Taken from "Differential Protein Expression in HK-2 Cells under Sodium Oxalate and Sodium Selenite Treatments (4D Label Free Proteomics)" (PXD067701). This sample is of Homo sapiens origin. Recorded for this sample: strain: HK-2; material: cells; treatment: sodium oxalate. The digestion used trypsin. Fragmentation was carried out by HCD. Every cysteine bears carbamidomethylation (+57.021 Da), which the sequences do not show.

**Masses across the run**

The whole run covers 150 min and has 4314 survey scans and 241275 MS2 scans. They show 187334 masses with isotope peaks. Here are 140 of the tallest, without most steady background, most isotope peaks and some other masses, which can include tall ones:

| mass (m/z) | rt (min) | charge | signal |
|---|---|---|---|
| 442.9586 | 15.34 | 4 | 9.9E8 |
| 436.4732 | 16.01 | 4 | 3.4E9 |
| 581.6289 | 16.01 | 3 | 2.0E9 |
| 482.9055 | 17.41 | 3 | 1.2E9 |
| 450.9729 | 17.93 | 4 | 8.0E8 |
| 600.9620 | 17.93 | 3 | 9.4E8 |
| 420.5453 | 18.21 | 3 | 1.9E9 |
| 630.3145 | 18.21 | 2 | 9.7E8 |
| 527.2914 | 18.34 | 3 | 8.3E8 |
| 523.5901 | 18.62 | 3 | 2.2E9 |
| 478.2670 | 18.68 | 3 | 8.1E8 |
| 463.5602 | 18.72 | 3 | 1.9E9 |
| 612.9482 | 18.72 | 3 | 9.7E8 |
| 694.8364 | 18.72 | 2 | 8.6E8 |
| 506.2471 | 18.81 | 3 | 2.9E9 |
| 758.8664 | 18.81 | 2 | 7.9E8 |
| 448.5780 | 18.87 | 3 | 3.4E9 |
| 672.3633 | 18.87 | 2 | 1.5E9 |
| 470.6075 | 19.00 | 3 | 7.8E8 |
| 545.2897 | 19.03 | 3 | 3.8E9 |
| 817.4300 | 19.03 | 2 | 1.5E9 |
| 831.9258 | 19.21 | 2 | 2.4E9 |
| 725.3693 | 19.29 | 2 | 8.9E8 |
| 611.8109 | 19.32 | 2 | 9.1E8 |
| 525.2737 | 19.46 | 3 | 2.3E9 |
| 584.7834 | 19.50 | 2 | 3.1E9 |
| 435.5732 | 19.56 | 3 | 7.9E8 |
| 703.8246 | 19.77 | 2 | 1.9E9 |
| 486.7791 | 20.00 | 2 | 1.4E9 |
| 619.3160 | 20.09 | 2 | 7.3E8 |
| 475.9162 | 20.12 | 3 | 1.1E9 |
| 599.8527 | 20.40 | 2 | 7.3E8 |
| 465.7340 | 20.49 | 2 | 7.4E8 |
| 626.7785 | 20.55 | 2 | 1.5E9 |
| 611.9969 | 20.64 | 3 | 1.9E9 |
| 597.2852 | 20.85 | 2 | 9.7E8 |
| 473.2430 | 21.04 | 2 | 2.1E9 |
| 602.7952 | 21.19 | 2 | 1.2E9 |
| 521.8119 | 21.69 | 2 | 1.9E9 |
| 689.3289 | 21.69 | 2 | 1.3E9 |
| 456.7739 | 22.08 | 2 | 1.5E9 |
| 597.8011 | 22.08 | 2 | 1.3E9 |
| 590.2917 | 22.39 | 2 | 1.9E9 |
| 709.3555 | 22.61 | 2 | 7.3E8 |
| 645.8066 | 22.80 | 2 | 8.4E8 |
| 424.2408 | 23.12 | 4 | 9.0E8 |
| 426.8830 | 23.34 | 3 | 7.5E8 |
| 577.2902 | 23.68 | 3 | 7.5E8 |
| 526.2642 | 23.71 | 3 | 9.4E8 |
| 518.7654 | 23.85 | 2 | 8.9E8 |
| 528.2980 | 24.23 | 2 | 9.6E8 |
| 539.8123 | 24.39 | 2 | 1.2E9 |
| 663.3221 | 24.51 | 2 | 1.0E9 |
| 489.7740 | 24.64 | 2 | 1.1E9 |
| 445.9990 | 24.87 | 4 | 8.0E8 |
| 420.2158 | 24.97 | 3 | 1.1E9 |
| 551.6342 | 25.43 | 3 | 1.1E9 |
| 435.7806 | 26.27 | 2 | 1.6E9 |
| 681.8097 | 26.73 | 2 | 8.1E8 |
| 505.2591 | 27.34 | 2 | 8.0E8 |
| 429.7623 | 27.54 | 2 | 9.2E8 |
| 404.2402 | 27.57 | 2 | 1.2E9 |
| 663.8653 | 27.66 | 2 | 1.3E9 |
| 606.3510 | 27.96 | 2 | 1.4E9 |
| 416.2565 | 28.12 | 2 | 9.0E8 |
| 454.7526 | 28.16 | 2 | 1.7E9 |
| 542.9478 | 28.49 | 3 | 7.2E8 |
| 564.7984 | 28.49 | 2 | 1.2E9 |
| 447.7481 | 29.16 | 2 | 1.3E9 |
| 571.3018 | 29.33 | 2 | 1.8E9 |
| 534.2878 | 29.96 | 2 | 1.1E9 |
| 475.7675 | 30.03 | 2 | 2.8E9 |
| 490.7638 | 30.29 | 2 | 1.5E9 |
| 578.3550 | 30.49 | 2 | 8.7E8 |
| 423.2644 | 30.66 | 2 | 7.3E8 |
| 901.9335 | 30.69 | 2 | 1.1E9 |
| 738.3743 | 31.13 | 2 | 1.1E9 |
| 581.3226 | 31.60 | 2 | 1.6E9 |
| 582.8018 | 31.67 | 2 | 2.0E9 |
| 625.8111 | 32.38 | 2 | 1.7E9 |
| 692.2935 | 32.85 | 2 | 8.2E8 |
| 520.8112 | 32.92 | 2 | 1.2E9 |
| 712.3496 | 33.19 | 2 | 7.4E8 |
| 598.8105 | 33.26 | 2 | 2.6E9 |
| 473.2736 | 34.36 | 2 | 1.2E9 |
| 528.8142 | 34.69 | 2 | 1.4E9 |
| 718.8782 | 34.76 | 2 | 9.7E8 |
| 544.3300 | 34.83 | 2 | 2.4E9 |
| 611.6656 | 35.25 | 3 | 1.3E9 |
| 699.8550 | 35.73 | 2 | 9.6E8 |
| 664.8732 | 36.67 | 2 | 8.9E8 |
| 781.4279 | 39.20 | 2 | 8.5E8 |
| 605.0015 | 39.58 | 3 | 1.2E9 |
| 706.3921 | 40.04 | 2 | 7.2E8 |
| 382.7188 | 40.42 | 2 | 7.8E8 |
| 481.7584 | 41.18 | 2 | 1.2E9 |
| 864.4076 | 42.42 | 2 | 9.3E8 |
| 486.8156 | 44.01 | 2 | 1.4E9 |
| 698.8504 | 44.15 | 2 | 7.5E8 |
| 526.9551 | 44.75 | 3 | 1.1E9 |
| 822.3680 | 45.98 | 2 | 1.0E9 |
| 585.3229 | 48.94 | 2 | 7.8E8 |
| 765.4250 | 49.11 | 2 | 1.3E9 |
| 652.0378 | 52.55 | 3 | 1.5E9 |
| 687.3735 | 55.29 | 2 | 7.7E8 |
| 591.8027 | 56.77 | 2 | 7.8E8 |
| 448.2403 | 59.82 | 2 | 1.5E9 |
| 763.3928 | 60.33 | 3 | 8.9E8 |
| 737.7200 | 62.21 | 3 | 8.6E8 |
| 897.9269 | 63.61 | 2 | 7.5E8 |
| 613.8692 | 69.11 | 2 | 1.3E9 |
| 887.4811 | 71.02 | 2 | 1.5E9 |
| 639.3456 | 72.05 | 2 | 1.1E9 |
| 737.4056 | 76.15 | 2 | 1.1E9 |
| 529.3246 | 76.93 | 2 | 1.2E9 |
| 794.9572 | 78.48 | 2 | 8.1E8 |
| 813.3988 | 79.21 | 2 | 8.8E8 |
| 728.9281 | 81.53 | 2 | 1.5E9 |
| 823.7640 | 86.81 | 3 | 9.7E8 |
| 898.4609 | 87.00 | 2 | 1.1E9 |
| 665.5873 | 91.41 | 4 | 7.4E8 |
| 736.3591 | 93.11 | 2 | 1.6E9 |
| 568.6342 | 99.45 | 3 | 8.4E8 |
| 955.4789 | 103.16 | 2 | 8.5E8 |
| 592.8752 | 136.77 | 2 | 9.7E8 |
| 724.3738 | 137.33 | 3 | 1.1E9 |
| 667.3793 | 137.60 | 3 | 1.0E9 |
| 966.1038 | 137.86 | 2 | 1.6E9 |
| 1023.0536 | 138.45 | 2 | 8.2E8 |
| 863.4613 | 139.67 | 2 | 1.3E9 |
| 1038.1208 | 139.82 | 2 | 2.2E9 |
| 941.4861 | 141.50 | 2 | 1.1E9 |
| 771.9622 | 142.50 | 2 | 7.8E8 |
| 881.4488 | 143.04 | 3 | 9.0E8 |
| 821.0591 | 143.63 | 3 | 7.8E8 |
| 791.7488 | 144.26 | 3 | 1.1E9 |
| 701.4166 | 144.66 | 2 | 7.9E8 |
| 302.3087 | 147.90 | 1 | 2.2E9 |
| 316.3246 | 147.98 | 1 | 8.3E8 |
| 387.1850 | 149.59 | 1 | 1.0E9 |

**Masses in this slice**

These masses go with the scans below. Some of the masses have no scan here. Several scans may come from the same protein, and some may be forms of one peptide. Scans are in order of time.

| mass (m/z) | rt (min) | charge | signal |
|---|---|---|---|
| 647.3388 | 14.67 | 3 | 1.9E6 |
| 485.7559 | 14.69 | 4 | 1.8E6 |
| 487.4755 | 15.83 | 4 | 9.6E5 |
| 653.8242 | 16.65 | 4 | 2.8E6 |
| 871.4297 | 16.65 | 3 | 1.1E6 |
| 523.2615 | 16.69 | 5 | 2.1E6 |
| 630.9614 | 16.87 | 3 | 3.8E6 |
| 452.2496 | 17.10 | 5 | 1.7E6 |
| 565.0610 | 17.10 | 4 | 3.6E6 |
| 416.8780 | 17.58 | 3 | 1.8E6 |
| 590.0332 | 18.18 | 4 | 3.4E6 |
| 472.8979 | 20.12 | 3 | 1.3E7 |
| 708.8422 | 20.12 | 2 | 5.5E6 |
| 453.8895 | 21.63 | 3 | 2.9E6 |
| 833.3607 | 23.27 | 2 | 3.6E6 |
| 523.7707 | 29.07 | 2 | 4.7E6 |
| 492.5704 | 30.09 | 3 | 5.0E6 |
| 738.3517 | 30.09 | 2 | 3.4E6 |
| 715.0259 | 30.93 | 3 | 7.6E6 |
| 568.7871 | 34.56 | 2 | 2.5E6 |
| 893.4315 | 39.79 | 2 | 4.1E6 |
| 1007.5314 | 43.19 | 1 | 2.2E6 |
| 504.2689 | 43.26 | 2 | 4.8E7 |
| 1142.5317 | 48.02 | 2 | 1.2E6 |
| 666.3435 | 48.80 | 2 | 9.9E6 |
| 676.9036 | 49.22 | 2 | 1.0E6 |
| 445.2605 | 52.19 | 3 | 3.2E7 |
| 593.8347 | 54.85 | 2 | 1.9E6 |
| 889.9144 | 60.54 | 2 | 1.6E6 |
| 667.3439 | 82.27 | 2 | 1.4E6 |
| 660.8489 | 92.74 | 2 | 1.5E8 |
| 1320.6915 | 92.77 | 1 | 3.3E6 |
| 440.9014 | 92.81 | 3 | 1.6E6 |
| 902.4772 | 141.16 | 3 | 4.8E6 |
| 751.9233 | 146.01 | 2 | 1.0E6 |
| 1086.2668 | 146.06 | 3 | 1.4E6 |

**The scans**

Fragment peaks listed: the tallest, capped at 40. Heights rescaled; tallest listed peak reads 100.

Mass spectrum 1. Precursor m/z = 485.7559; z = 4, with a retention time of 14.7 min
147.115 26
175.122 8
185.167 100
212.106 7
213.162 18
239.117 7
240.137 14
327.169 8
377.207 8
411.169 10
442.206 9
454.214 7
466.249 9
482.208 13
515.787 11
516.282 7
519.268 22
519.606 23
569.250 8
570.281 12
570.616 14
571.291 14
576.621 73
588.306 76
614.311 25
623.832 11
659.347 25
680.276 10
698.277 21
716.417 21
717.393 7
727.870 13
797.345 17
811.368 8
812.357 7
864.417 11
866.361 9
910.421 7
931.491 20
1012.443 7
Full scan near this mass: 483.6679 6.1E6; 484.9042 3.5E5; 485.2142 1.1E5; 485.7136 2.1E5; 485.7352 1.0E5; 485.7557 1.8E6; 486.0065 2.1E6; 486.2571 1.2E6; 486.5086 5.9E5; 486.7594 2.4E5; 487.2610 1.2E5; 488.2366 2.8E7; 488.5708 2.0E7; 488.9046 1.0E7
Annotated peaks:
ion	m/z
y1	147.115
y3	377.207
y5	588.306
y8	931.491
y8++	466.249
y9++	515.787
y11++	623.832
y12++	659.347
y13++	727.870
y14+++	519.268
y16++	864.417
y16+++	576.621
y17+++	614.311
b2	213.162
b9	910.421
y10-H2O++	571.291
a2	185.167
int(PN)	212.106
int(TH)	239.117
int(GDTH)	411.169
y14+++ 13C	519.606
Ranking:
1. VIGDTHASEVSQKPNTEK, confident
Source protein: Transport and Golgi organization protein 1 homolog (MIA3, Q5JRA6)

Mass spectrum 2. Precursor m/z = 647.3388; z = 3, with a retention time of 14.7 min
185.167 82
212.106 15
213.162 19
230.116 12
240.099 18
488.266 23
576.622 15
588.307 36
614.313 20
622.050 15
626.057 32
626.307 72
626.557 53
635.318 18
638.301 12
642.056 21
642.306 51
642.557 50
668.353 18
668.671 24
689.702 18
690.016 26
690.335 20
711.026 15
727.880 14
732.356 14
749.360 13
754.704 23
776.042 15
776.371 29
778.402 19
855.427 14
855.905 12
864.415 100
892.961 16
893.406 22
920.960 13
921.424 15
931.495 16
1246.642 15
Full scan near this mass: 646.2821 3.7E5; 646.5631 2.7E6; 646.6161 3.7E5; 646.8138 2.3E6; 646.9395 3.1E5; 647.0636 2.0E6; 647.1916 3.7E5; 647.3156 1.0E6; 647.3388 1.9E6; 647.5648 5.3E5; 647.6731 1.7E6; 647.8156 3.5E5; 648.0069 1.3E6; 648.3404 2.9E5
Same neutral mass as scan 1, at another charge and at about the same time. The peaks in common include scan 1's b2, y5, y8, y13++, y16++, y16+++ and y17+++.
Annotated peaks:
ion	m/z
y5	588.307
y8	931.495
y11	1246.642
y13++	727.880
y14++	778.402
y16++	864.415
y16+++	576.622
y17++	920.960
y17+++	614.313
b2	213.162
y16-H2O++	855.427
y16-NH3++	855.905
a2	185.167
Ranking:
1. VIGDTHASEVSQKPNTEK, fairly confident
Source protein: Transport and Golgi organization protein 1 homolog (MIA3, Q5JRA6)

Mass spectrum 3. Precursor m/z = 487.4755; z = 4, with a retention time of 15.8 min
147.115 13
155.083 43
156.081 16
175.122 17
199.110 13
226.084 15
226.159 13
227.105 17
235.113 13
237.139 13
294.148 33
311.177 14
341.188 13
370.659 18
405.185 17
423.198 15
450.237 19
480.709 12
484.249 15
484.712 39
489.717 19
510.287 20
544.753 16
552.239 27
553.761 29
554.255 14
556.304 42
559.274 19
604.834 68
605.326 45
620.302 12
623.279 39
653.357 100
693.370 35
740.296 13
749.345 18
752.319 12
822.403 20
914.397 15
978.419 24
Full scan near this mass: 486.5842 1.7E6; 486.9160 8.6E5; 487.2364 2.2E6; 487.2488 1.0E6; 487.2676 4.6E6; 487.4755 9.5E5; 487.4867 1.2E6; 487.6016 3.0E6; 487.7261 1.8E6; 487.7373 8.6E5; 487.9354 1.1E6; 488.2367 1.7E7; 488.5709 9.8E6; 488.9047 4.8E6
Annotated peaks:
ion	m/z
y1	147.115
y5	620.302
y6	749.345
b6	740.296
b6++	370.659
b8++	484.712
Ranking:
1. HREDSDVEMVEDDSRK, fairly confident
Source protein: DNA mismatch repair protein Mlh1 (MLH1, P40692)

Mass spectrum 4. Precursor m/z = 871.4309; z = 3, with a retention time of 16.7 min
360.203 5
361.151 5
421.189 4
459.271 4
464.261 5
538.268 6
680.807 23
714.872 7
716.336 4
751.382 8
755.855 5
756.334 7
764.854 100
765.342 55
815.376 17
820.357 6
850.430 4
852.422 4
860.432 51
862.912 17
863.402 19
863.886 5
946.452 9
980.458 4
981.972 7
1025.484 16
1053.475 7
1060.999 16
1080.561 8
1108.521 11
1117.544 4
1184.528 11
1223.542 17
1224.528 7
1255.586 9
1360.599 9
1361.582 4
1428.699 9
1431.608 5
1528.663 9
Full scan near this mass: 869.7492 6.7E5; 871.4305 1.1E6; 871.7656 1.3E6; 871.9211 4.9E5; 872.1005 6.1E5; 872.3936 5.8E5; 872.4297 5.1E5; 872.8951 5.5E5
Annotated peaks:
ion	m/z
y10	1080.561
y13	1428.699
y13++	714.872
y16++	860.432
y18++	946.452
y19++	981.972
y20++	1025.484
y21++	1060.999
y22++	1117.544
b13	1184.528
b17++	815.376
y7-NH3	716.336
y8-H2O	852.422
y22-H2O++	1108.521
b4-H2O	361.151
b18-H2O++	862.912
b18-NH3++	863.402
Ranking:
1. YGSALASAGDPGHPNHPLHASQNSAR, fairly confident
Source protein: E3 ubiquitin-protein ligase UBR5 (UBR5, O95071)

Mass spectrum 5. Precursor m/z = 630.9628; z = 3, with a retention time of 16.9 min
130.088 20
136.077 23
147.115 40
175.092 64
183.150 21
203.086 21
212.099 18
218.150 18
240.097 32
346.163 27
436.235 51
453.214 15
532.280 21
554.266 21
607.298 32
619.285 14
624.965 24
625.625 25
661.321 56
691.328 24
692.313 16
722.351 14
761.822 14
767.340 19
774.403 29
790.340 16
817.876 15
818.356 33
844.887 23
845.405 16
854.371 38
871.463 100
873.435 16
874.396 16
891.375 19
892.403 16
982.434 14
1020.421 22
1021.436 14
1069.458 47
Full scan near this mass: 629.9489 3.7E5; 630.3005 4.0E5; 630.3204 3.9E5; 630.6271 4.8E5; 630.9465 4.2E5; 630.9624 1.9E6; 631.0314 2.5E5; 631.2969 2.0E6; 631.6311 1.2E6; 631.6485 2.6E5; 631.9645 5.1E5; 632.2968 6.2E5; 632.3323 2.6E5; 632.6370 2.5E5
Annotated peaks:
ion	m/z
y1	147.115
y6	607.298
y10	1069.458
y15++	817.876
y1-NH3	130.088
b2-NH3	240.097
b5-H2O	554.266
b6-H2O	691.328
b6-NH3	692.313
b6-H2O++	346.163
b8-NH3	892.403
Ranking:
1. QQISDHISQSCGSGQMK, fairly confident
Source protein: Interleukin-6 receptor subunit beta (IL6ST, P40189)

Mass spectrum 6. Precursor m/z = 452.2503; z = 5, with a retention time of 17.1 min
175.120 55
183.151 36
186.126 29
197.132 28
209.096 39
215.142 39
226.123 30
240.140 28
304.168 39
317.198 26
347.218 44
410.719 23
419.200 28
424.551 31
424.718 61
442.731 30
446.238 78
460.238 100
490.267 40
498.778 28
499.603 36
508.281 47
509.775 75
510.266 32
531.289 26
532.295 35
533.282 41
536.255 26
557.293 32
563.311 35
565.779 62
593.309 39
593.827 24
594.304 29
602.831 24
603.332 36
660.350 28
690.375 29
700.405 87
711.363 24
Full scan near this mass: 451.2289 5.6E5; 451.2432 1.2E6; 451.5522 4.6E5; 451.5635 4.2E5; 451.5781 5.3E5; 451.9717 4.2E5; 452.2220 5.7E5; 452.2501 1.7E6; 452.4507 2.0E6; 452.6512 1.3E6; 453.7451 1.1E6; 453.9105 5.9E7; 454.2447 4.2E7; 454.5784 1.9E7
Annotated peaks:
ion	m/z
y4	490.267
y6	700.405
b6	711.363
b7++	424.718
b8++	460.238
y9-H2O++	498.778
Ranking:
1. AQHVFQHAVPQEGKPITNQK, fairly confident
Source protein: Bleomycin hydrolase (BLMH, Q13867)

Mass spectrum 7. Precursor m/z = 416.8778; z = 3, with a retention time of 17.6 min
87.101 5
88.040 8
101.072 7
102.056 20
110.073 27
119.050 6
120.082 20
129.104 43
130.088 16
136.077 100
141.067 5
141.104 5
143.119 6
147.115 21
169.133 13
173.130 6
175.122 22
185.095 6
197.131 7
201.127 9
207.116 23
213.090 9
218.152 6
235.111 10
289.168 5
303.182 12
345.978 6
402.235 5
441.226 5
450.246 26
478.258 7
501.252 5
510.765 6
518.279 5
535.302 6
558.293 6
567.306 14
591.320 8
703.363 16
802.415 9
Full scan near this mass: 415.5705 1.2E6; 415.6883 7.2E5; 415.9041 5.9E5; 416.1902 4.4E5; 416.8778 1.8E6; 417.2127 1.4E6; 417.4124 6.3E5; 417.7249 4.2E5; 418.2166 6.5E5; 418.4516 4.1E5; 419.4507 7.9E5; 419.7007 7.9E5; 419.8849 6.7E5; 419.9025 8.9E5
Annotated peaks:
ion	m/z
y1	147.115
y2	218.152
y4	518.279
y6	703.363
y8++	450.246
b2	235.111
y1-H2O	129.104
y1-NH3	130.088
y2-NH3	201.127
y4-NH3	501.252
a2	207.116
int(DP-CO)	185.095
int(PV)	197.131
int(DP)	213.090
imm(D)	88.040
imm(H)	110.073
imm(Y)	136.077
Ranking:
1. YADPVNAHYAK, confident
Source protein: Polypyrimidine tract-binding protein 3 (PTBP3, O95758)

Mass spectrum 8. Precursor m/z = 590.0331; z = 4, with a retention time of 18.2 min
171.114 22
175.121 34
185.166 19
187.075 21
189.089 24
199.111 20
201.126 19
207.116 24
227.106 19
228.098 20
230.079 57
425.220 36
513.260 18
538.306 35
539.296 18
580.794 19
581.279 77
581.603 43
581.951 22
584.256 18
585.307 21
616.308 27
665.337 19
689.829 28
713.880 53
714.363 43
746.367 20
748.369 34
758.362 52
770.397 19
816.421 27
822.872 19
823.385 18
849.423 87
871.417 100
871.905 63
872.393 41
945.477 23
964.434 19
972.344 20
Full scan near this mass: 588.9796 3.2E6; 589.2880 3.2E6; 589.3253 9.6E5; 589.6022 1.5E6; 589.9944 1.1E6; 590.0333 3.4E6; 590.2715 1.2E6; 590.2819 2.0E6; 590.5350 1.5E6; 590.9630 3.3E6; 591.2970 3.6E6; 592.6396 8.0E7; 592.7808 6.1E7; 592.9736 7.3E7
Annotated peaks:
ion	m/z
y13++	758.362
y14++	822.872
y17++	964.434
b2	189.089
b3-H2O	228.098
Ranking:
1. TSGLAGEPEGELSKEDHENTEK, tentative
Source protein: Transport and Golgi organization protein 1 homolog (MIA3, Q5JRA6), if the peptide is right

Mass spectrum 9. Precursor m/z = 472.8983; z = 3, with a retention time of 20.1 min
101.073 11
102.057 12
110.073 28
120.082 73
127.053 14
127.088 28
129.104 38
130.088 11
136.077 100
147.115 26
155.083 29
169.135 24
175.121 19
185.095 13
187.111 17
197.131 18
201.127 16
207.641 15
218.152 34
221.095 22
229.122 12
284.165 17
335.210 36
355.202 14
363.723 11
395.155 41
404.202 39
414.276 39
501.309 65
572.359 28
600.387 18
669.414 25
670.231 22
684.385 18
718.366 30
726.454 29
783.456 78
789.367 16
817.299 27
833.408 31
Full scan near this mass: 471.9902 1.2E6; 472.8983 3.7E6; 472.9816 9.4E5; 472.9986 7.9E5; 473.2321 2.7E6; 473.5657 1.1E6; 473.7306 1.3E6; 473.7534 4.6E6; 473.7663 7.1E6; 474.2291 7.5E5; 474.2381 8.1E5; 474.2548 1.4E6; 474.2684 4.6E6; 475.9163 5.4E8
Annotated peaks:
ion	m/z
y1	147.115
y2	218.152
y4	414.276
y4++	207.641
y5	501.309
b6	670.231
b7	817.299
y1-H2O	129.104
y1-NH3	130.088
y2-NH3	201.127
int(VSP)	284.165
int(SPVA)	355.202
imm(E)	102.057
imm(H)	110.073
imm(F)	120.082
Ranking:
1. GDAHECFVSPVAK, confident
Source protein: Monofunctional C1-tetrahydrofolate synthase, mitochondrial (MTHFD1L, Q6UB35)

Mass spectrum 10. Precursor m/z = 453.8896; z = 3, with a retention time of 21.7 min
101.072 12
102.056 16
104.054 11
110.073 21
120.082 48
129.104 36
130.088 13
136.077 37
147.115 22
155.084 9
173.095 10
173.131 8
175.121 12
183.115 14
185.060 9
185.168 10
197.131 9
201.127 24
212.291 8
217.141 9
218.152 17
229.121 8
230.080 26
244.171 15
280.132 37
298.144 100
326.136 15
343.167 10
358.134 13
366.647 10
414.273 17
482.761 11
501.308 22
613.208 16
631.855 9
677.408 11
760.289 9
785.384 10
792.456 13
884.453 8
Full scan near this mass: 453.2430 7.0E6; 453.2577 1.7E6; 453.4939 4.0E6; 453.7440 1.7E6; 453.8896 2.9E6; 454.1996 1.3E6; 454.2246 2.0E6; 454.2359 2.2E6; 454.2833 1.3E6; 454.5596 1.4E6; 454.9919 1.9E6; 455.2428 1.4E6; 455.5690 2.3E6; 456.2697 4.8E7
Against scan 9, this peptide measures about 57.03 Da lighter. The peaks in common include scan 9's y1, y2, y4 and y5. Shifted by that mass: that scan's b6 to 613.208 (b5 here), b7 to 760.289 (b6 here).
Annotated peaks:
ion	m/z
y1	147.115
y2	218.152
y4	414.273
y5	501.308
b5	613.208
b6	760.289
y1-H2O	129.104
y1-NH3	130.088
y2-NH3	201.127
imm(E)	102.056
imm(H)	110.073
imm(F)	120.082
Ranking:
1. DAHECFVSPVAK, fairly confident
Source protein: Monofunctional C1-tetrahydrofolate synthase, mitochondrial (MTHFD1L, Q6UB35)

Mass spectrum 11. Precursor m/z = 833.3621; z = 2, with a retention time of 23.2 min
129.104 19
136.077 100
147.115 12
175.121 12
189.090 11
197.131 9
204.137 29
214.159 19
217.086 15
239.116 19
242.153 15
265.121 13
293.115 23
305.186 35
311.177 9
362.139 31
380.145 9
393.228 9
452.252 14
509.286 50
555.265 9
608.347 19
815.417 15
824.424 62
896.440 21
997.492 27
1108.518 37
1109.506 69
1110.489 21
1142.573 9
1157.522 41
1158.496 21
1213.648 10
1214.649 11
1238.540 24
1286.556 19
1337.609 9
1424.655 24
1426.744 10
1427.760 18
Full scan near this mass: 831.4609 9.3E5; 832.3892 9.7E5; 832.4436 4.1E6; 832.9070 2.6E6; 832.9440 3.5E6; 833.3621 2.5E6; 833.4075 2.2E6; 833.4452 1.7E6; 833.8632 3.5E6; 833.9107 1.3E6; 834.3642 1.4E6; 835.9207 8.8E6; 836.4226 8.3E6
Annotated peaks:
ion	m/z
y1	147.115
y2	204.137
y3	305.186
y4	452.252
y5	509.286
y6	608.347
y8	896.440
y9	997.492
y10	1157.522
y11	1286.556
b2	217.086
b3	380.145
y1-H2O	129.104
b3-H2O	362.139
a2	189.090
int(TY)	265.121
int(YE)	293.115
imm(Y)	136.077
Ranking:
1. DTYECTCQVGFTGK, confident
Source protein: Neurogenic locus notch homolog protein 2 (NOTCH2, Q04721) (or a close relative)

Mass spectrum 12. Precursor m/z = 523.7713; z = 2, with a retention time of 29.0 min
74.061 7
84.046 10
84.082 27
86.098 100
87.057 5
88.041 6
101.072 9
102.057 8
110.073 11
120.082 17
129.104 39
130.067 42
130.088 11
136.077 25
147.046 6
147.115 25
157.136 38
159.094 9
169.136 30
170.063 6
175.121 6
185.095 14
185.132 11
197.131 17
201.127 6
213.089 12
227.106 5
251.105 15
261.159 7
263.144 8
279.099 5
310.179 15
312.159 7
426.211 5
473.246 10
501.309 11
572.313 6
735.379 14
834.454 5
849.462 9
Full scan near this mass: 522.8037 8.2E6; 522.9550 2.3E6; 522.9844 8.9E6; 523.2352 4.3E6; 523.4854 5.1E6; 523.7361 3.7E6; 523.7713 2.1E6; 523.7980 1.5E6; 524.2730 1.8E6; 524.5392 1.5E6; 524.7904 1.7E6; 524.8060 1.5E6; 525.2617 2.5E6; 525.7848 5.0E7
Annotated peaks:
ion	m/z
y1	147.115
y2	310.179
y3	473.246
y4	572.313
y5	735.379
y6	834.454
b2	213.089
b3	312.159
y1-H2O	129.104
y1-NH3	130.088
a1	88.041
a2	185.095
int(YVY)	426.211
imm(K-NH3)	84.082
imm(Y)	136.077
Ranking:
1. DPVYVYYK, confident
Source protein: Transport and Golgi organization protein 1 homolog (MIA3, Q5JRA6)

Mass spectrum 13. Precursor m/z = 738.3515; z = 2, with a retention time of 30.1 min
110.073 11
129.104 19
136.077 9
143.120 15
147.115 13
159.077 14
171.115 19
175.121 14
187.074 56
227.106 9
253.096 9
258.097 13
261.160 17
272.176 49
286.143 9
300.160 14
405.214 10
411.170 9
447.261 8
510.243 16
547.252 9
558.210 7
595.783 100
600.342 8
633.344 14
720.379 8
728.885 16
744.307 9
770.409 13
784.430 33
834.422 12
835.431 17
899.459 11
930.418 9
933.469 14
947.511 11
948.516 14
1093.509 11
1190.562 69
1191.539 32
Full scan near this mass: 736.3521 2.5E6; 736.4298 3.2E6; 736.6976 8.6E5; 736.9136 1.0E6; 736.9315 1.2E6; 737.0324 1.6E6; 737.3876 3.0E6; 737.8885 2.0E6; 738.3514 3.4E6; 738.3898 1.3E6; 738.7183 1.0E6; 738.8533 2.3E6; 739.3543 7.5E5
Annotated peaks:
ion	m/z
y1	147.115
y3	261.160
y5	447.261
y6	633.344
y7	770.409
y8	933.469
y9	1093.509
y9++	547.252
y10	1190.562
y10++	595.783
b2	187.074
b3	286.143
y1-H2O	129.104
a2	159.077
int(AV-CO)	143.120
int(AV)	171.115
int(PC)	258.097
int(PCYHW)	744.307
imm(H)	110.073
imm(Y)	136.077
Ranking:
1. DAVPCYHWSVGGK, confident
Source protein: Monofunctional C1-tetrahydrofolate synthase, mitochondrial (MTHFD1L, Q6UB35)

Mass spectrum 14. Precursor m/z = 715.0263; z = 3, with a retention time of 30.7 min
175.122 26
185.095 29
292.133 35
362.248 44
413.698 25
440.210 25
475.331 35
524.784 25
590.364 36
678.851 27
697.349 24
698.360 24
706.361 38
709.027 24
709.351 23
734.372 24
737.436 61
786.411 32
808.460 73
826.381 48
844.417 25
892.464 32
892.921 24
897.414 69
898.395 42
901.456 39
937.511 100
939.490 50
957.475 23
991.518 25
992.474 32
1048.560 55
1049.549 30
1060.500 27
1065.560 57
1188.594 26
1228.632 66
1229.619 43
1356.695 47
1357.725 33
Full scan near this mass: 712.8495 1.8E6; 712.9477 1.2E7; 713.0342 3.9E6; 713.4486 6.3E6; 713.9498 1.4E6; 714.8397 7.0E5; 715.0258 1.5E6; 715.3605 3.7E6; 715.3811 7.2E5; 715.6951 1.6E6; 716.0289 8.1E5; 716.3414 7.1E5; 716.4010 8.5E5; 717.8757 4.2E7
Annotated peaks:
ion	m/z
y3	362.248
y4	475.331
y5	590.364
y6	737.436
y7	808.460
y8	937.511
y9	1065.560
y10	1228.632
y12	1356.695
y12++	678.851
y17++	957.475
y13-NH3++	734.372
b8-H2O	826.381
b9-H2O	897.414
b9-NH3	898.395
prec-H2O+++	709.027
prec-NH3+++	709.351
int(YQ)	292.133
Ranking:
1. QTIDNSQGAYQEAFDISKK, fairly confident
Source protein: 14-3-3 protein theta (YWHAQ, P27348)

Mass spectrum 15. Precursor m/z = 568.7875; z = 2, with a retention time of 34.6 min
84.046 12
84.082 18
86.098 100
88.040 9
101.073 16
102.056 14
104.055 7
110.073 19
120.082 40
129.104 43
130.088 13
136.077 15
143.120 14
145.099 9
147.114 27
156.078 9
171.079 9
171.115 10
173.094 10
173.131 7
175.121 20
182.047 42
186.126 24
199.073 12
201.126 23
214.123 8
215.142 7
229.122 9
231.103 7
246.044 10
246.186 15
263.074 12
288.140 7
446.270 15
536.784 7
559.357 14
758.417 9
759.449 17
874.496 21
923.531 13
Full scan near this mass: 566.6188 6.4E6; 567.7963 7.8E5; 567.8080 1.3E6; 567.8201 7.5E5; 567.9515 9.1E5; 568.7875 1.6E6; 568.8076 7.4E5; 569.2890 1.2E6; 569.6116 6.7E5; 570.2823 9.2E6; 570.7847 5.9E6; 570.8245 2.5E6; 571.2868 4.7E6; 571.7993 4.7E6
Annotated peaks:
ion	m/z
y1	147.114
y2	246.186
y4	446.270
y5	559.357
y7	759.449
y8	874.496
b2	263.074
y1-H2O	129.104
y1-NH3	130.088
b2-CH4SO	199.073
a1	88.040
prec-CH4SO++	536.784
imm(E-H2O)	84.046
imm(K-NH3)	84.082
imm(L/I)	86.098
imm(E)	102.056
imm(M)	104.055
Ranking:
1. DM(ox)DSIIAEVK, leaning
Source protein: Keratin, type II cytoskeletal 8 (KRT8, P05787) (or a close relative), if the peptide is right

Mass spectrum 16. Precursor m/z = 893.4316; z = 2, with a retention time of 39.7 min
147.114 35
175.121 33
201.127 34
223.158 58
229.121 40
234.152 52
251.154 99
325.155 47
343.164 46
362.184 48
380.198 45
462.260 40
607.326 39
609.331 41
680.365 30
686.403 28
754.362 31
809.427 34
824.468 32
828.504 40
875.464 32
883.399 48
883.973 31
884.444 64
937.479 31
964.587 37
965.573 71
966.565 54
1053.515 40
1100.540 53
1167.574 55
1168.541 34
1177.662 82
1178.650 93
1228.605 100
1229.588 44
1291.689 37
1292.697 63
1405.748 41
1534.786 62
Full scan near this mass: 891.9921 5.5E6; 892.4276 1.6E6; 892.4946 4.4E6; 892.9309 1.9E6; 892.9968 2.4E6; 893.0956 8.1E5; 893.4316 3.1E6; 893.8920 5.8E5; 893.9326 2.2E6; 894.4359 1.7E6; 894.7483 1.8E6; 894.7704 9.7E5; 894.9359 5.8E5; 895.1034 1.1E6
Annotated peaks:
ion	m/z
y1	147.114
y2	234.152
y4	462.260
y5	609.331
y6	680.365
y8	937.479
y9	1100.540
y11	1228.605
b2	229.121
b3	343.164
b3-H2O	325.155
a2	201.127
Ranking:
1. IDNSQGAYQEAFDISK, confident
Source protein: 14-3-3 protein theta (YWHAQ, P27348)

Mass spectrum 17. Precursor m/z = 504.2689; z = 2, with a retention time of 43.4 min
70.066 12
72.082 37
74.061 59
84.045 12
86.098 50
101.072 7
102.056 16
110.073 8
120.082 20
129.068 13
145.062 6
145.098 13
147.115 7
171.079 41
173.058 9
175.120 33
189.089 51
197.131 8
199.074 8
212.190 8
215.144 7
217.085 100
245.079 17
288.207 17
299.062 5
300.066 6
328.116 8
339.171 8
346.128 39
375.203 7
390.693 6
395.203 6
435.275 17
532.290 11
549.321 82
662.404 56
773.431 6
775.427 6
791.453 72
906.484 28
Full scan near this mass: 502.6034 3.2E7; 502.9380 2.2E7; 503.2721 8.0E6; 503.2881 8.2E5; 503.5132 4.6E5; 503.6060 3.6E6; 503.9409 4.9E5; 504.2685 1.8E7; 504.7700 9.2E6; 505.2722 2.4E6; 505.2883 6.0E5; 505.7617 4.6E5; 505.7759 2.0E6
Annotated peaks:
ion	m/z
y1	175.120
y2	288.207
y3	435.275
y4	549.321
y5	662.404
y6	791.453
y7	906.484
b2	217.085
b3	346.128
y4-NH3	532.290
y6-H2O	773.431
b2-H2O	199.074
b3-H2O	328.116
a1	74.061
a2	189.089
int(DE)	245.079
imm(E-H2O)	84.045
imm(L/I)	86.098
imm(E)	102.056
imm(F)	120.082
Ranking:
1. TDEINFLR, confident
Source protein: Keratin, type II cytoskeletal 8 (KRT8, P05787) (or a close relative)

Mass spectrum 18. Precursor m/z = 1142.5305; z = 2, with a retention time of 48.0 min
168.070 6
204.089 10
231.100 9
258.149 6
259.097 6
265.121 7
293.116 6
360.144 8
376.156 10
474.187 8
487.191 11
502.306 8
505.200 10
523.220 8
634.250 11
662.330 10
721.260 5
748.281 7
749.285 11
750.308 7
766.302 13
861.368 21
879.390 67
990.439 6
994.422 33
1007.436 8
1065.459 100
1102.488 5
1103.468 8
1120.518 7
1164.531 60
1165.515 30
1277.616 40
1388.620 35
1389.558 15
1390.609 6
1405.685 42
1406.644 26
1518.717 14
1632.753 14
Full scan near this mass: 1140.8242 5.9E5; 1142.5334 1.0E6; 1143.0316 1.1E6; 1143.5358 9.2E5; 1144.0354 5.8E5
Annotated peaks:
ion	m/z
y4	502.306
y5	662.330
y8	994.422
y9	1065.459
y10	1164.531
y11	1277.616
b2	293.116
b4	523.220
b6	766.302
b7	879.390
b8	1007.436
b9	1120.518
b12	1405.685
y2-NH3	258.149
b3-H2O	376.156
b4-H2O	505.200
b5-H2O	634.250
b6-H2O	748.281
b6-NH3	749.285
b7-H2O	861.368
b12-NH3	1388.620
a2	265.121
int(TE)	231.100
int(EE)	259.097
int(TEE)	360.144
int(TEEN)	474.187
Ranking:
1. EYTEENIQLVADGCCNLQK, confident
Source protein: Monofunctional C1-tetrahydrofolate synthase, mitochondrial (MTHFD1L, Q6UB35)

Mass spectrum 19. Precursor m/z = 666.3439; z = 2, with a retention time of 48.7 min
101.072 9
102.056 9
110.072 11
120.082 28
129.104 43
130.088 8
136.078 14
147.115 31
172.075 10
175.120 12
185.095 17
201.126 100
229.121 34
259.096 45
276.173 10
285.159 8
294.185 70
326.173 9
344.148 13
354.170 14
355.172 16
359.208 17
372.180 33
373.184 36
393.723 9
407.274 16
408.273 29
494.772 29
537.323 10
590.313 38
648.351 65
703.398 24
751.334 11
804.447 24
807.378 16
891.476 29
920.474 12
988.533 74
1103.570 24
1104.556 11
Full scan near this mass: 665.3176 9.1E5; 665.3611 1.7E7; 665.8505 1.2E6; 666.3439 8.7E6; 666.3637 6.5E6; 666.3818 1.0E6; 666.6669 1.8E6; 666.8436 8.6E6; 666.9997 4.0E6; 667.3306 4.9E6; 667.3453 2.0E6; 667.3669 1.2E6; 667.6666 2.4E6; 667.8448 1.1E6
Annotated peaks:
ion	m/z
y1	175.120
y4	590.313
y5	703.398
y6	804.447
y7	891.476
y8	988.533
y8++	494.772
y9	1103.570
b2	229.121
b3	344.148
y6-H2O++	393.723
a2	201.126
int(PS)	185.095
int(IDP)	326.173
imm(Q)	101.072
Ranking:
1. DIDPSTITWQR, confident
Source protein: Monofunctional C1-tetrahydrofolate synthase, mitochondrial (MTHFD1L, Q6UB35)

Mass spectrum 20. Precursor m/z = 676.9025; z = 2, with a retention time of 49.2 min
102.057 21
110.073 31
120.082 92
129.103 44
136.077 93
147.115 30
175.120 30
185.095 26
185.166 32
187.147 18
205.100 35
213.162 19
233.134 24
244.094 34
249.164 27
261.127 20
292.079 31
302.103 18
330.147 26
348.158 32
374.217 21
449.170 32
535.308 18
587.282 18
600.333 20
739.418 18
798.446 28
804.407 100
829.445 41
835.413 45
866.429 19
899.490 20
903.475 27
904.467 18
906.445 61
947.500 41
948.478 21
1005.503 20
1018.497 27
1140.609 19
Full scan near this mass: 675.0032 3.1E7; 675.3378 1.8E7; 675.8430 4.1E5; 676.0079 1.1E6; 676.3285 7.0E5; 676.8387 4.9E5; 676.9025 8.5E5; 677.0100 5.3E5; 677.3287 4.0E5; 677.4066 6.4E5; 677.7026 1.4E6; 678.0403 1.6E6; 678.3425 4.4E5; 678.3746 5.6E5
Annotated peaks:
ion	m/z
y1	147.115
y6	600.333
y8	798.446
y9	899.490
y11++	535.308
y12	1140.609
b2	213.162
y1-H2O	129.103
a2	185.166
imm(E)	102.057
Ranking:
1. LVAGITPTPLGEGK, leaning
Source protein: Monofunctional C1-tetrahydrofolate synthase, mitochondrial (MTHFD1L, Q6UB35), if the peptide is right

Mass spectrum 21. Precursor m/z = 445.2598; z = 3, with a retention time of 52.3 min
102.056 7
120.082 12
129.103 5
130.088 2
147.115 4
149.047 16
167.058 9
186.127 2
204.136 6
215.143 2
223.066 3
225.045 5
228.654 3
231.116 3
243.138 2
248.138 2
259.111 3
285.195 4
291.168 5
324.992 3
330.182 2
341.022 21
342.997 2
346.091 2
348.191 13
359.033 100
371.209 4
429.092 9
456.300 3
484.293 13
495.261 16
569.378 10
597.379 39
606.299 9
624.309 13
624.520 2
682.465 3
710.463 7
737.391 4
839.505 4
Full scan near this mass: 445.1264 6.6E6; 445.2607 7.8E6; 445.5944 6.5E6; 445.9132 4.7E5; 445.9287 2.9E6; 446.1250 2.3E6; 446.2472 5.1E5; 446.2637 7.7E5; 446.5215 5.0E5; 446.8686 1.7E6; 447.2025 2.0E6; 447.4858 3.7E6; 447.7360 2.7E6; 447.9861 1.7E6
Annotated peaks:
ion	m/z
y1	147.115
y5	624.309
y6	737.391
b2	186.127
b5	484.293
b6	597.379
b7	710.463
y1-H2O	129.103
y1-NH3	130.088
y5-H2O	606.299
a5	456.300
a7	682.465
imm(E)	102.056
Ranking:
1. GKIQGIIAEYNK, leaning
2. GKIQGIIEAYNK, doubtful
The order of two neighbouring residues is in doubt.
Source protein: TBC1 domain family member 9 (TBC1D9, Q6ZT07), if the peptide is right

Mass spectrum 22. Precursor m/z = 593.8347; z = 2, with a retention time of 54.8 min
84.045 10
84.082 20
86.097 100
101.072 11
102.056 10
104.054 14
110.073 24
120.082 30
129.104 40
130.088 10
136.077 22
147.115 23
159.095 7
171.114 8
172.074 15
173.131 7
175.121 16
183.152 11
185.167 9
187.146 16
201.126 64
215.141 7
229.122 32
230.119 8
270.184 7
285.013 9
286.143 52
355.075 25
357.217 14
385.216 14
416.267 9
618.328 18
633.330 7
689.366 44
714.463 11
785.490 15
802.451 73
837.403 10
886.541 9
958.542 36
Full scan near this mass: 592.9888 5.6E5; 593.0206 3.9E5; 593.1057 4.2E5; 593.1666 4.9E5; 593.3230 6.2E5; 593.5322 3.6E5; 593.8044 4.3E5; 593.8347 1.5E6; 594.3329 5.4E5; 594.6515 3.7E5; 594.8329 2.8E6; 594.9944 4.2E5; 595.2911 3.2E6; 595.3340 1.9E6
Annotated peaks:
ion	m/z
y1	175.121
y3	416.267
y5	618.328
y6	689.366
y7	802.451
y9	958.542
b2	229.122
b3	286.143
b4	385.216
a2	201.126
a4	357.217
int(IG)	171.114
int(IGV)	270.184
imm(Q-NH3)	84.045
imm(L/I)	86.097
imm(Q)	101.072
Ranking:
1. DIGVLASDLQR, confident
Source protein: Nuclear valosin-containing protein-like (NVL, O15381)

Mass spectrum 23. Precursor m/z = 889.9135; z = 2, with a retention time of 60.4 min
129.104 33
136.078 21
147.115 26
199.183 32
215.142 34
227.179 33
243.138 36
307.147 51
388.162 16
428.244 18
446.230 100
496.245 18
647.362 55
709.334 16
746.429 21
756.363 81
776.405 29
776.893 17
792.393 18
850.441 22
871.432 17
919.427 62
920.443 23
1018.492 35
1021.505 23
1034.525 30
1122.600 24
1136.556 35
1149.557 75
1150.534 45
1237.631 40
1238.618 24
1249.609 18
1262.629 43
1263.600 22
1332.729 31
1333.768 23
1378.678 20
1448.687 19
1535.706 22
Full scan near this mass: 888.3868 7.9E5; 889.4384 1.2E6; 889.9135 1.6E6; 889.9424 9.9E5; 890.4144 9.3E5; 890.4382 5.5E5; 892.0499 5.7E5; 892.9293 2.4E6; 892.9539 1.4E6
Annotated peaks:
ion	m/z
y1	147.115
y4	496.245
y6	756.363
y7	919.427
y8	1018.492
y10	1262.629
y12	1448.687
y1-H2O	129.104
imm(Y)	136.078
Ranking:
1. DSQGELMVYPYYGEK, confident
Source protein: Neurogenic locus notch homolog protein 2 (NOTCH2, Q04721)

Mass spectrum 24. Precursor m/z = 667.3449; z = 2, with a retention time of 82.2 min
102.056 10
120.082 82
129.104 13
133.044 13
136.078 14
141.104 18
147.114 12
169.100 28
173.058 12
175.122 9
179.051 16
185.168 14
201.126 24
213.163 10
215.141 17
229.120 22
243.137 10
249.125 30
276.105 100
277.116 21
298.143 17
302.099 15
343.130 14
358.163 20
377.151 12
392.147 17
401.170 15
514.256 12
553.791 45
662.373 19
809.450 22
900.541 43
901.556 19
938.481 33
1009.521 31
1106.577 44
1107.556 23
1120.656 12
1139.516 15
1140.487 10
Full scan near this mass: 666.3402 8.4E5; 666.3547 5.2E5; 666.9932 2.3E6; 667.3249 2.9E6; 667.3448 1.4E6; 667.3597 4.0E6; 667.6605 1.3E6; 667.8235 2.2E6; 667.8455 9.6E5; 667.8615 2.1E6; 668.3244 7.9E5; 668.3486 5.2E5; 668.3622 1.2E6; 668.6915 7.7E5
Annotated peaks:
ion	m/z
y1	175.122
y8	900.541
b2	173.058
imm(C(cam))	133.044
Ranking:
1. DGCTPLMLASLR, tentative
Source protein: Neurogenic locus notch homolog protein 2 (NOTCH2, Q04721), if the peptide is right

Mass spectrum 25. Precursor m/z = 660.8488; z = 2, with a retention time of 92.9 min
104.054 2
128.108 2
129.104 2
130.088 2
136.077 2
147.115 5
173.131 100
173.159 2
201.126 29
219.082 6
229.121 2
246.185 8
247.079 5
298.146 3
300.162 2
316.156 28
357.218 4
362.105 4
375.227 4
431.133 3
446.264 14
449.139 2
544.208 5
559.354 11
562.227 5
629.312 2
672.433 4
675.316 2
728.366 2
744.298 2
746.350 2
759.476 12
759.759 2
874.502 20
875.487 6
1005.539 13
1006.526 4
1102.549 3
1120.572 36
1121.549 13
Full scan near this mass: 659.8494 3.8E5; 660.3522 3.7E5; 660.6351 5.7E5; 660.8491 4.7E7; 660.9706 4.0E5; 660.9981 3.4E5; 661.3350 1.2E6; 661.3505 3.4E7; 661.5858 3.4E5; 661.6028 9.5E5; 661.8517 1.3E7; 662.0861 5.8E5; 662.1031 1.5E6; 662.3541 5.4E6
Annotated peaks:
ion	m/z
y1	147.115
y2	246.185
y3	375.227
y4	446.264
y5	559.354
y6	672.433
y7	759.476
y8	874.502
y9	1005.539
y10	1120.572
b2	201.126
b3	316.156
b5	562.227
y1-H2O	129.104
y1-NH3	130.088
y3-H2O	357.218
y10-H2O	1102.549
b3-H2O	298.146
b5-H2O	544.208
a2	173.131
int(DM-CO)	219.082
int(LD)	229.121
int(DM)	247.079
int(AEV)	300.162
int(DMD)	362.105
int(DMDS)	449.139
imm(M)	104.054
Ranking:
1. SLDMDSIIAEVK, confident
Source protein: Keratin, type II cytoskeletal 8 (KRT8, P05787) (or a close relative)

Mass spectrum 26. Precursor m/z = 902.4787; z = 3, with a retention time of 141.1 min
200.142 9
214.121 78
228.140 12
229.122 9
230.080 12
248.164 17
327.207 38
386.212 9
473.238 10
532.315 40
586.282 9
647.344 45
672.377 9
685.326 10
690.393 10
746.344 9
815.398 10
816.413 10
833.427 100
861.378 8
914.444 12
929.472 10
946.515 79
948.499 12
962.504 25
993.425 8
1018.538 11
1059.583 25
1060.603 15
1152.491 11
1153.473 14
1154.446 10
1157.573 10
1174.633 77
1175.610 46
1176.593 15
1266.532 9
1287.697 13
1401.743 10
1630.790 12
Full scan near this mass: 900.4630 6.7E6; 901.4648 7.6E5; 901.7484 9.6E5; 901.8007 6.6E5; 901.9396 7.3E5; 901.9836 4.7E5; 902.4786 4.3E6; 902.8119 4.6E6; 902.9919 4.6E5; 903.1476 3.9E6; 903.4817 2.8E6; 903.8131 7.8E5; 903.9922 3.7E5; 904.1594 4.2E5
Annotated peaks: nothing assigned
Ranking: not identified

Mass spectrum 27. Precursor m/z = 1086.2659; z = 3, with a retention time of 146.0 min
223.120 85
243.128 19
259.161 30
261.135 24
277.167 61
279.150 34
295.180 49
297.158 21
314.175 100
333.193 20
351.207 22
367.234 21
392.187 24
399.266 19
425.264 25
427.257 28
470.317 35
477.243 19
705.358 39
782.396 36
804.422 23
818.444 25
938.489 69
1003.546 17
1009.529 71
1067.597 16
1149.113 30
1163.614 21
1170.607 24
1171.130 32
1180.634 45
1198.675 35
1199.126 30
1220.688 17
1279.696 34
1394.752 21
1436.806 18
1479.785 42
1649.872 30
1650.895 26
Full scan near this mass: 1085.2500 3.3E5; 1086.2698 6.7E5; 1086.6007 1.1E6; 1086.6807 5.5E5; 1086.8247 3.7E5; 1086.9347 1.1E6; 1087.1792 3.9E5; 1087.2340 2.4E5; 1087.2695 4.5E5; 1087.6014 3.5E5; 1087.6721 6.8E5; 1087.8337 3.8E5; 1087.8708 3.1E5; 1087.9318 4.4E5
Annotated peaks:
ion	m/z
y11	1220.688
y19++	1003.546
y20++	1067.597
y21++	1149.113
y27++	1479.785
b13++	705.358
b22-H2O++	1199.126
Ranking:
1. PNSPDLAKHYKSASPQPAFHLKPDTPVSVK, doubtful

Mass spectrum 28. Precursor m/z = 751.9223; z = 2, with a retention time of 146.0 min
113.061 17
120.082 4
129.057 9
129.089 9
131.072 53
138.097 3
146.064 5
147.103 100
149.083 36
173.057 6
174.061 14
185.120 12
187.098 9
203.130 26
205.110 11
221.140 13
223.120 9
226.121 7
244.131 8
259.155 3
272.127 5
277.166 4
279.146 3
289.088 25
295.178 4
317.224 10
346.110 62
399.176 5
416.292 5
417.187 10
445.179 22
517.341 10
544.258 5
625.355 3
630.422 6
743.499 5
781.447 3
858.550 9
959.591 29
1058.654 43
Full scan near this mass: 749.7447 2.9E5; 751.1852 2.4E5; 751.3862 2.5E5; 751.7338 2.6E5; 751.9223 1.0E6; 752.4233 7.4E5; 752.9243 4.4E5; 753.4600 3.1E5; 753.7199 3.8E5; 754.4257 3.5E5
Annotated peaks:
ion	m/z
y3	317.224
y4	416.292
y5	517.341
y6	630.422
y7	743.499
y8	858.550
y9	959.591
y10	1058.654
b1	174.061
b2	289.088
b3	346.110
b4	445.179
b5	544.258
a1	146.064
a4	417.187
int(DGV)	272.127
Ranking:
1. (ac)-MDGVVTDLITVGLK, confident
Source protein: Polypyrimidine tract-binding protein 3 (PTBP3, O95758)

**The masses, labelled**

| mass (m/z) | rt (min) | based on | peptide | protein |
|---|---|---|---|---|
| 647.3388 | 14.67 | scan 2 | VIGDTHASEVSQKPNTEK | MIA3 |
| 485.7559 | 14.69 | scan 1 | VIGDTHASEVSQKPNTEK | MIA3 |
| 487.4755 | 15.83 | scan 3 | HREDSDVEMVEDDSRK | MLH1 |
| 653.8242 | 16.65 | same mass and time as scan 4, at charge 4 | YGSALASAGDPGHPNHPLHASQNSAR | UBR5 |
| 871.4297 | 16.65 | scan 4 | YGSALASAGDPGHPNHPLHASQNSAR | UBR5 |
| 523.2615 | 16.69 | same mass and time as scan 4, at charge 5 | YGSALASAGDPGHPNHPLHASQNSAR | UBR5 |
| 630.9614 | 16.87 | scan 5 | QQISDHISQSCGSGQMK | IL6ST |
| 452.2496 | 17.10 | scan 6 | AQHVFQHAVPQEGKPITNQK | BLMH |
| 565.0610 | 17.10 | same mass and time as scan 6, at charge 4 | AQHVFQHAVPQEGKPITNQK | BLMH |
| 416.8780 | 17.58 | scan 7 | YADPVNAHYAK | PTBP3 |
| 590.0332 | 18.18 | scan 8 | TSGLAGEPEGELSKEDHENTEK (uncertain) | MIA3, if the peptide is right |
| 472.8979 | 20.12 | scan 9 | GDAHECFVSPVAK | MTHFD1L |
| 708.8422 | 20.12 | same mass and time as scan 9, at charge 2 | GDAHECFVSPVAK | MTHFD1L |
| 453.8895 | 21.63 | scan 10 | DAHECFVSPVAK | MTHFD1L |
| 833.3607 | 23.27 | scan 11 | DTYECTCQVGFTGK | NOTCH2 (or a close relative) |
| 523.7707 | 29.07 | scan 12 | DPVYVYYK | MIA3 |
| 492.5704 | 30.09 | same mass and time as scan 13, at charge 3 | DAVPCYHWSVGGK | MTHFD1L |
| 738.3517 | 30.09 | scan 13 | DAVPCYHWSVGGK | MTHFD1L |
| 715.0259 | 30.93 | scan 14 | QTIDNSQGAYQEAFDISKK | YWHAQ |
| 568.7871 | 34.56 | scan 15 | DM(ox)DSIIAEVK (uncertain) | KRT8 (or a close relative), if the peptide is right |
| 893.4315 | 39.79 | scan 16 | IDNSQGAYQEAFDISK | YWHAQ |
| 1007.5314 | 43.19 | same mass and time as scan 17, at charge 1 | TDEINFLR | KRT8 (or a close relative) |
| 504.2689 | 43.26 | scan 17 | TDEINFLR | KRT8 (or a close relative) |
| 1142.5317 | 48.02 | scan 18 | EYTEENIQLVADGCCNLQK | MTHFD1L |
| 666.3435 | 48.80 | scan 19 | DIDPSTITWQR | MTHFD1L |
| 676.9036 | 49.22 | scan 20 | LVAGITPTPLGEGK (uncertain) | MTHFD1L, if the peptide is right |
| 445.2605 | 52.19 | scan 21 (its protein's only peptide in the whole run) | GKIQGIIAEYNK (uncertain) | TBC1D9, if the peptide is right (rests on one peptide) |
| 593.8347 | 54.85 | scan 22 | DIGVLASDLQR | NVL |
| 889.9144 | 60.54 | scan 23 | DSQGELMVYPYYGEK | NOTCH2 |
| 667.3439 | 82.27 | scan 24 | DGCTPLMLASLR (only a guess) | NOTCH2, if the peptide is right |
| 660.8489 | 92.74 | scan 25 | SLDMDSIIAEVK | KRT8 (or a close relative) |
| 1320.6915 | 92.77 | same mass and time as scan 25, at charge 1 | SLDMDSIIAEVK | KRT8 (or a close relative) |
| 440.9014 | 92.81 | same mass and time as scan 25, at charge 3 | SLDMDSIIAEVK | KRT8 (or a close relative) |
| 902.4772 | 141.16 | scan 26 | unassigned | - |
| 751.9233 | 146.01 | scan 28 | (ac)-MDGVVTDLITVGLK | PTBP3 |
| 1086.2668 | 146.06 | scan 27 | PNSPDLAKHYKSASPQPAFHLKPDTPVSVK (only a guess) | - |

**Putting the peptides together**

- Scans 1, 2 and 12: 2 peptides of Transport and Golgi organization protein 1 homolog (MIA3, Q5JRA6). These scans cover residues 70-77 and 1089-1106 of its 1907 residues. Scan 8 may belong here too.
- Scans 7 and 28: 2 peptides of Polypyrimidine tract-binding protein 3 (PTBP3, O95758). These scans cover residues 1-14 and 226-236 of its 552 residues.
- Scans 9, 10, 13, 18 and 19: 5 peptides of Monofunctional C1-tetrahydrofolate synthase, mitochondrial (MTHFD1L, Q6UB35). These scans cover residues 193-205, 565-575, 765-783 and 824-836 of its 978 residues. Scan 20 may belong here too.
- Scans 11 and 23: 2 peptides of Neurogenic locus notch homolog protein 2 (NOTCH2, Q04721). These scans cover residues 127-140 and 1582-1596 of its 2471 residues. 1 of the peptides could also come from a close relative. Scan 24 may belong here too.
- Scans 14 and 16: 2 peptides of 14-3-3 protein theta (YWHAQ, P27348). These scans cover residues 140-158 of its 245 residues.
- Scans 17 and 25: 2 peptides of Keratin, type II cytoskeletal 8 (KRT8, P05787). These scans cover residues 218-225 and 253-264 of its 483 residues. 1 of the peptides could also come from a close relative. Scan 15 may belong here too.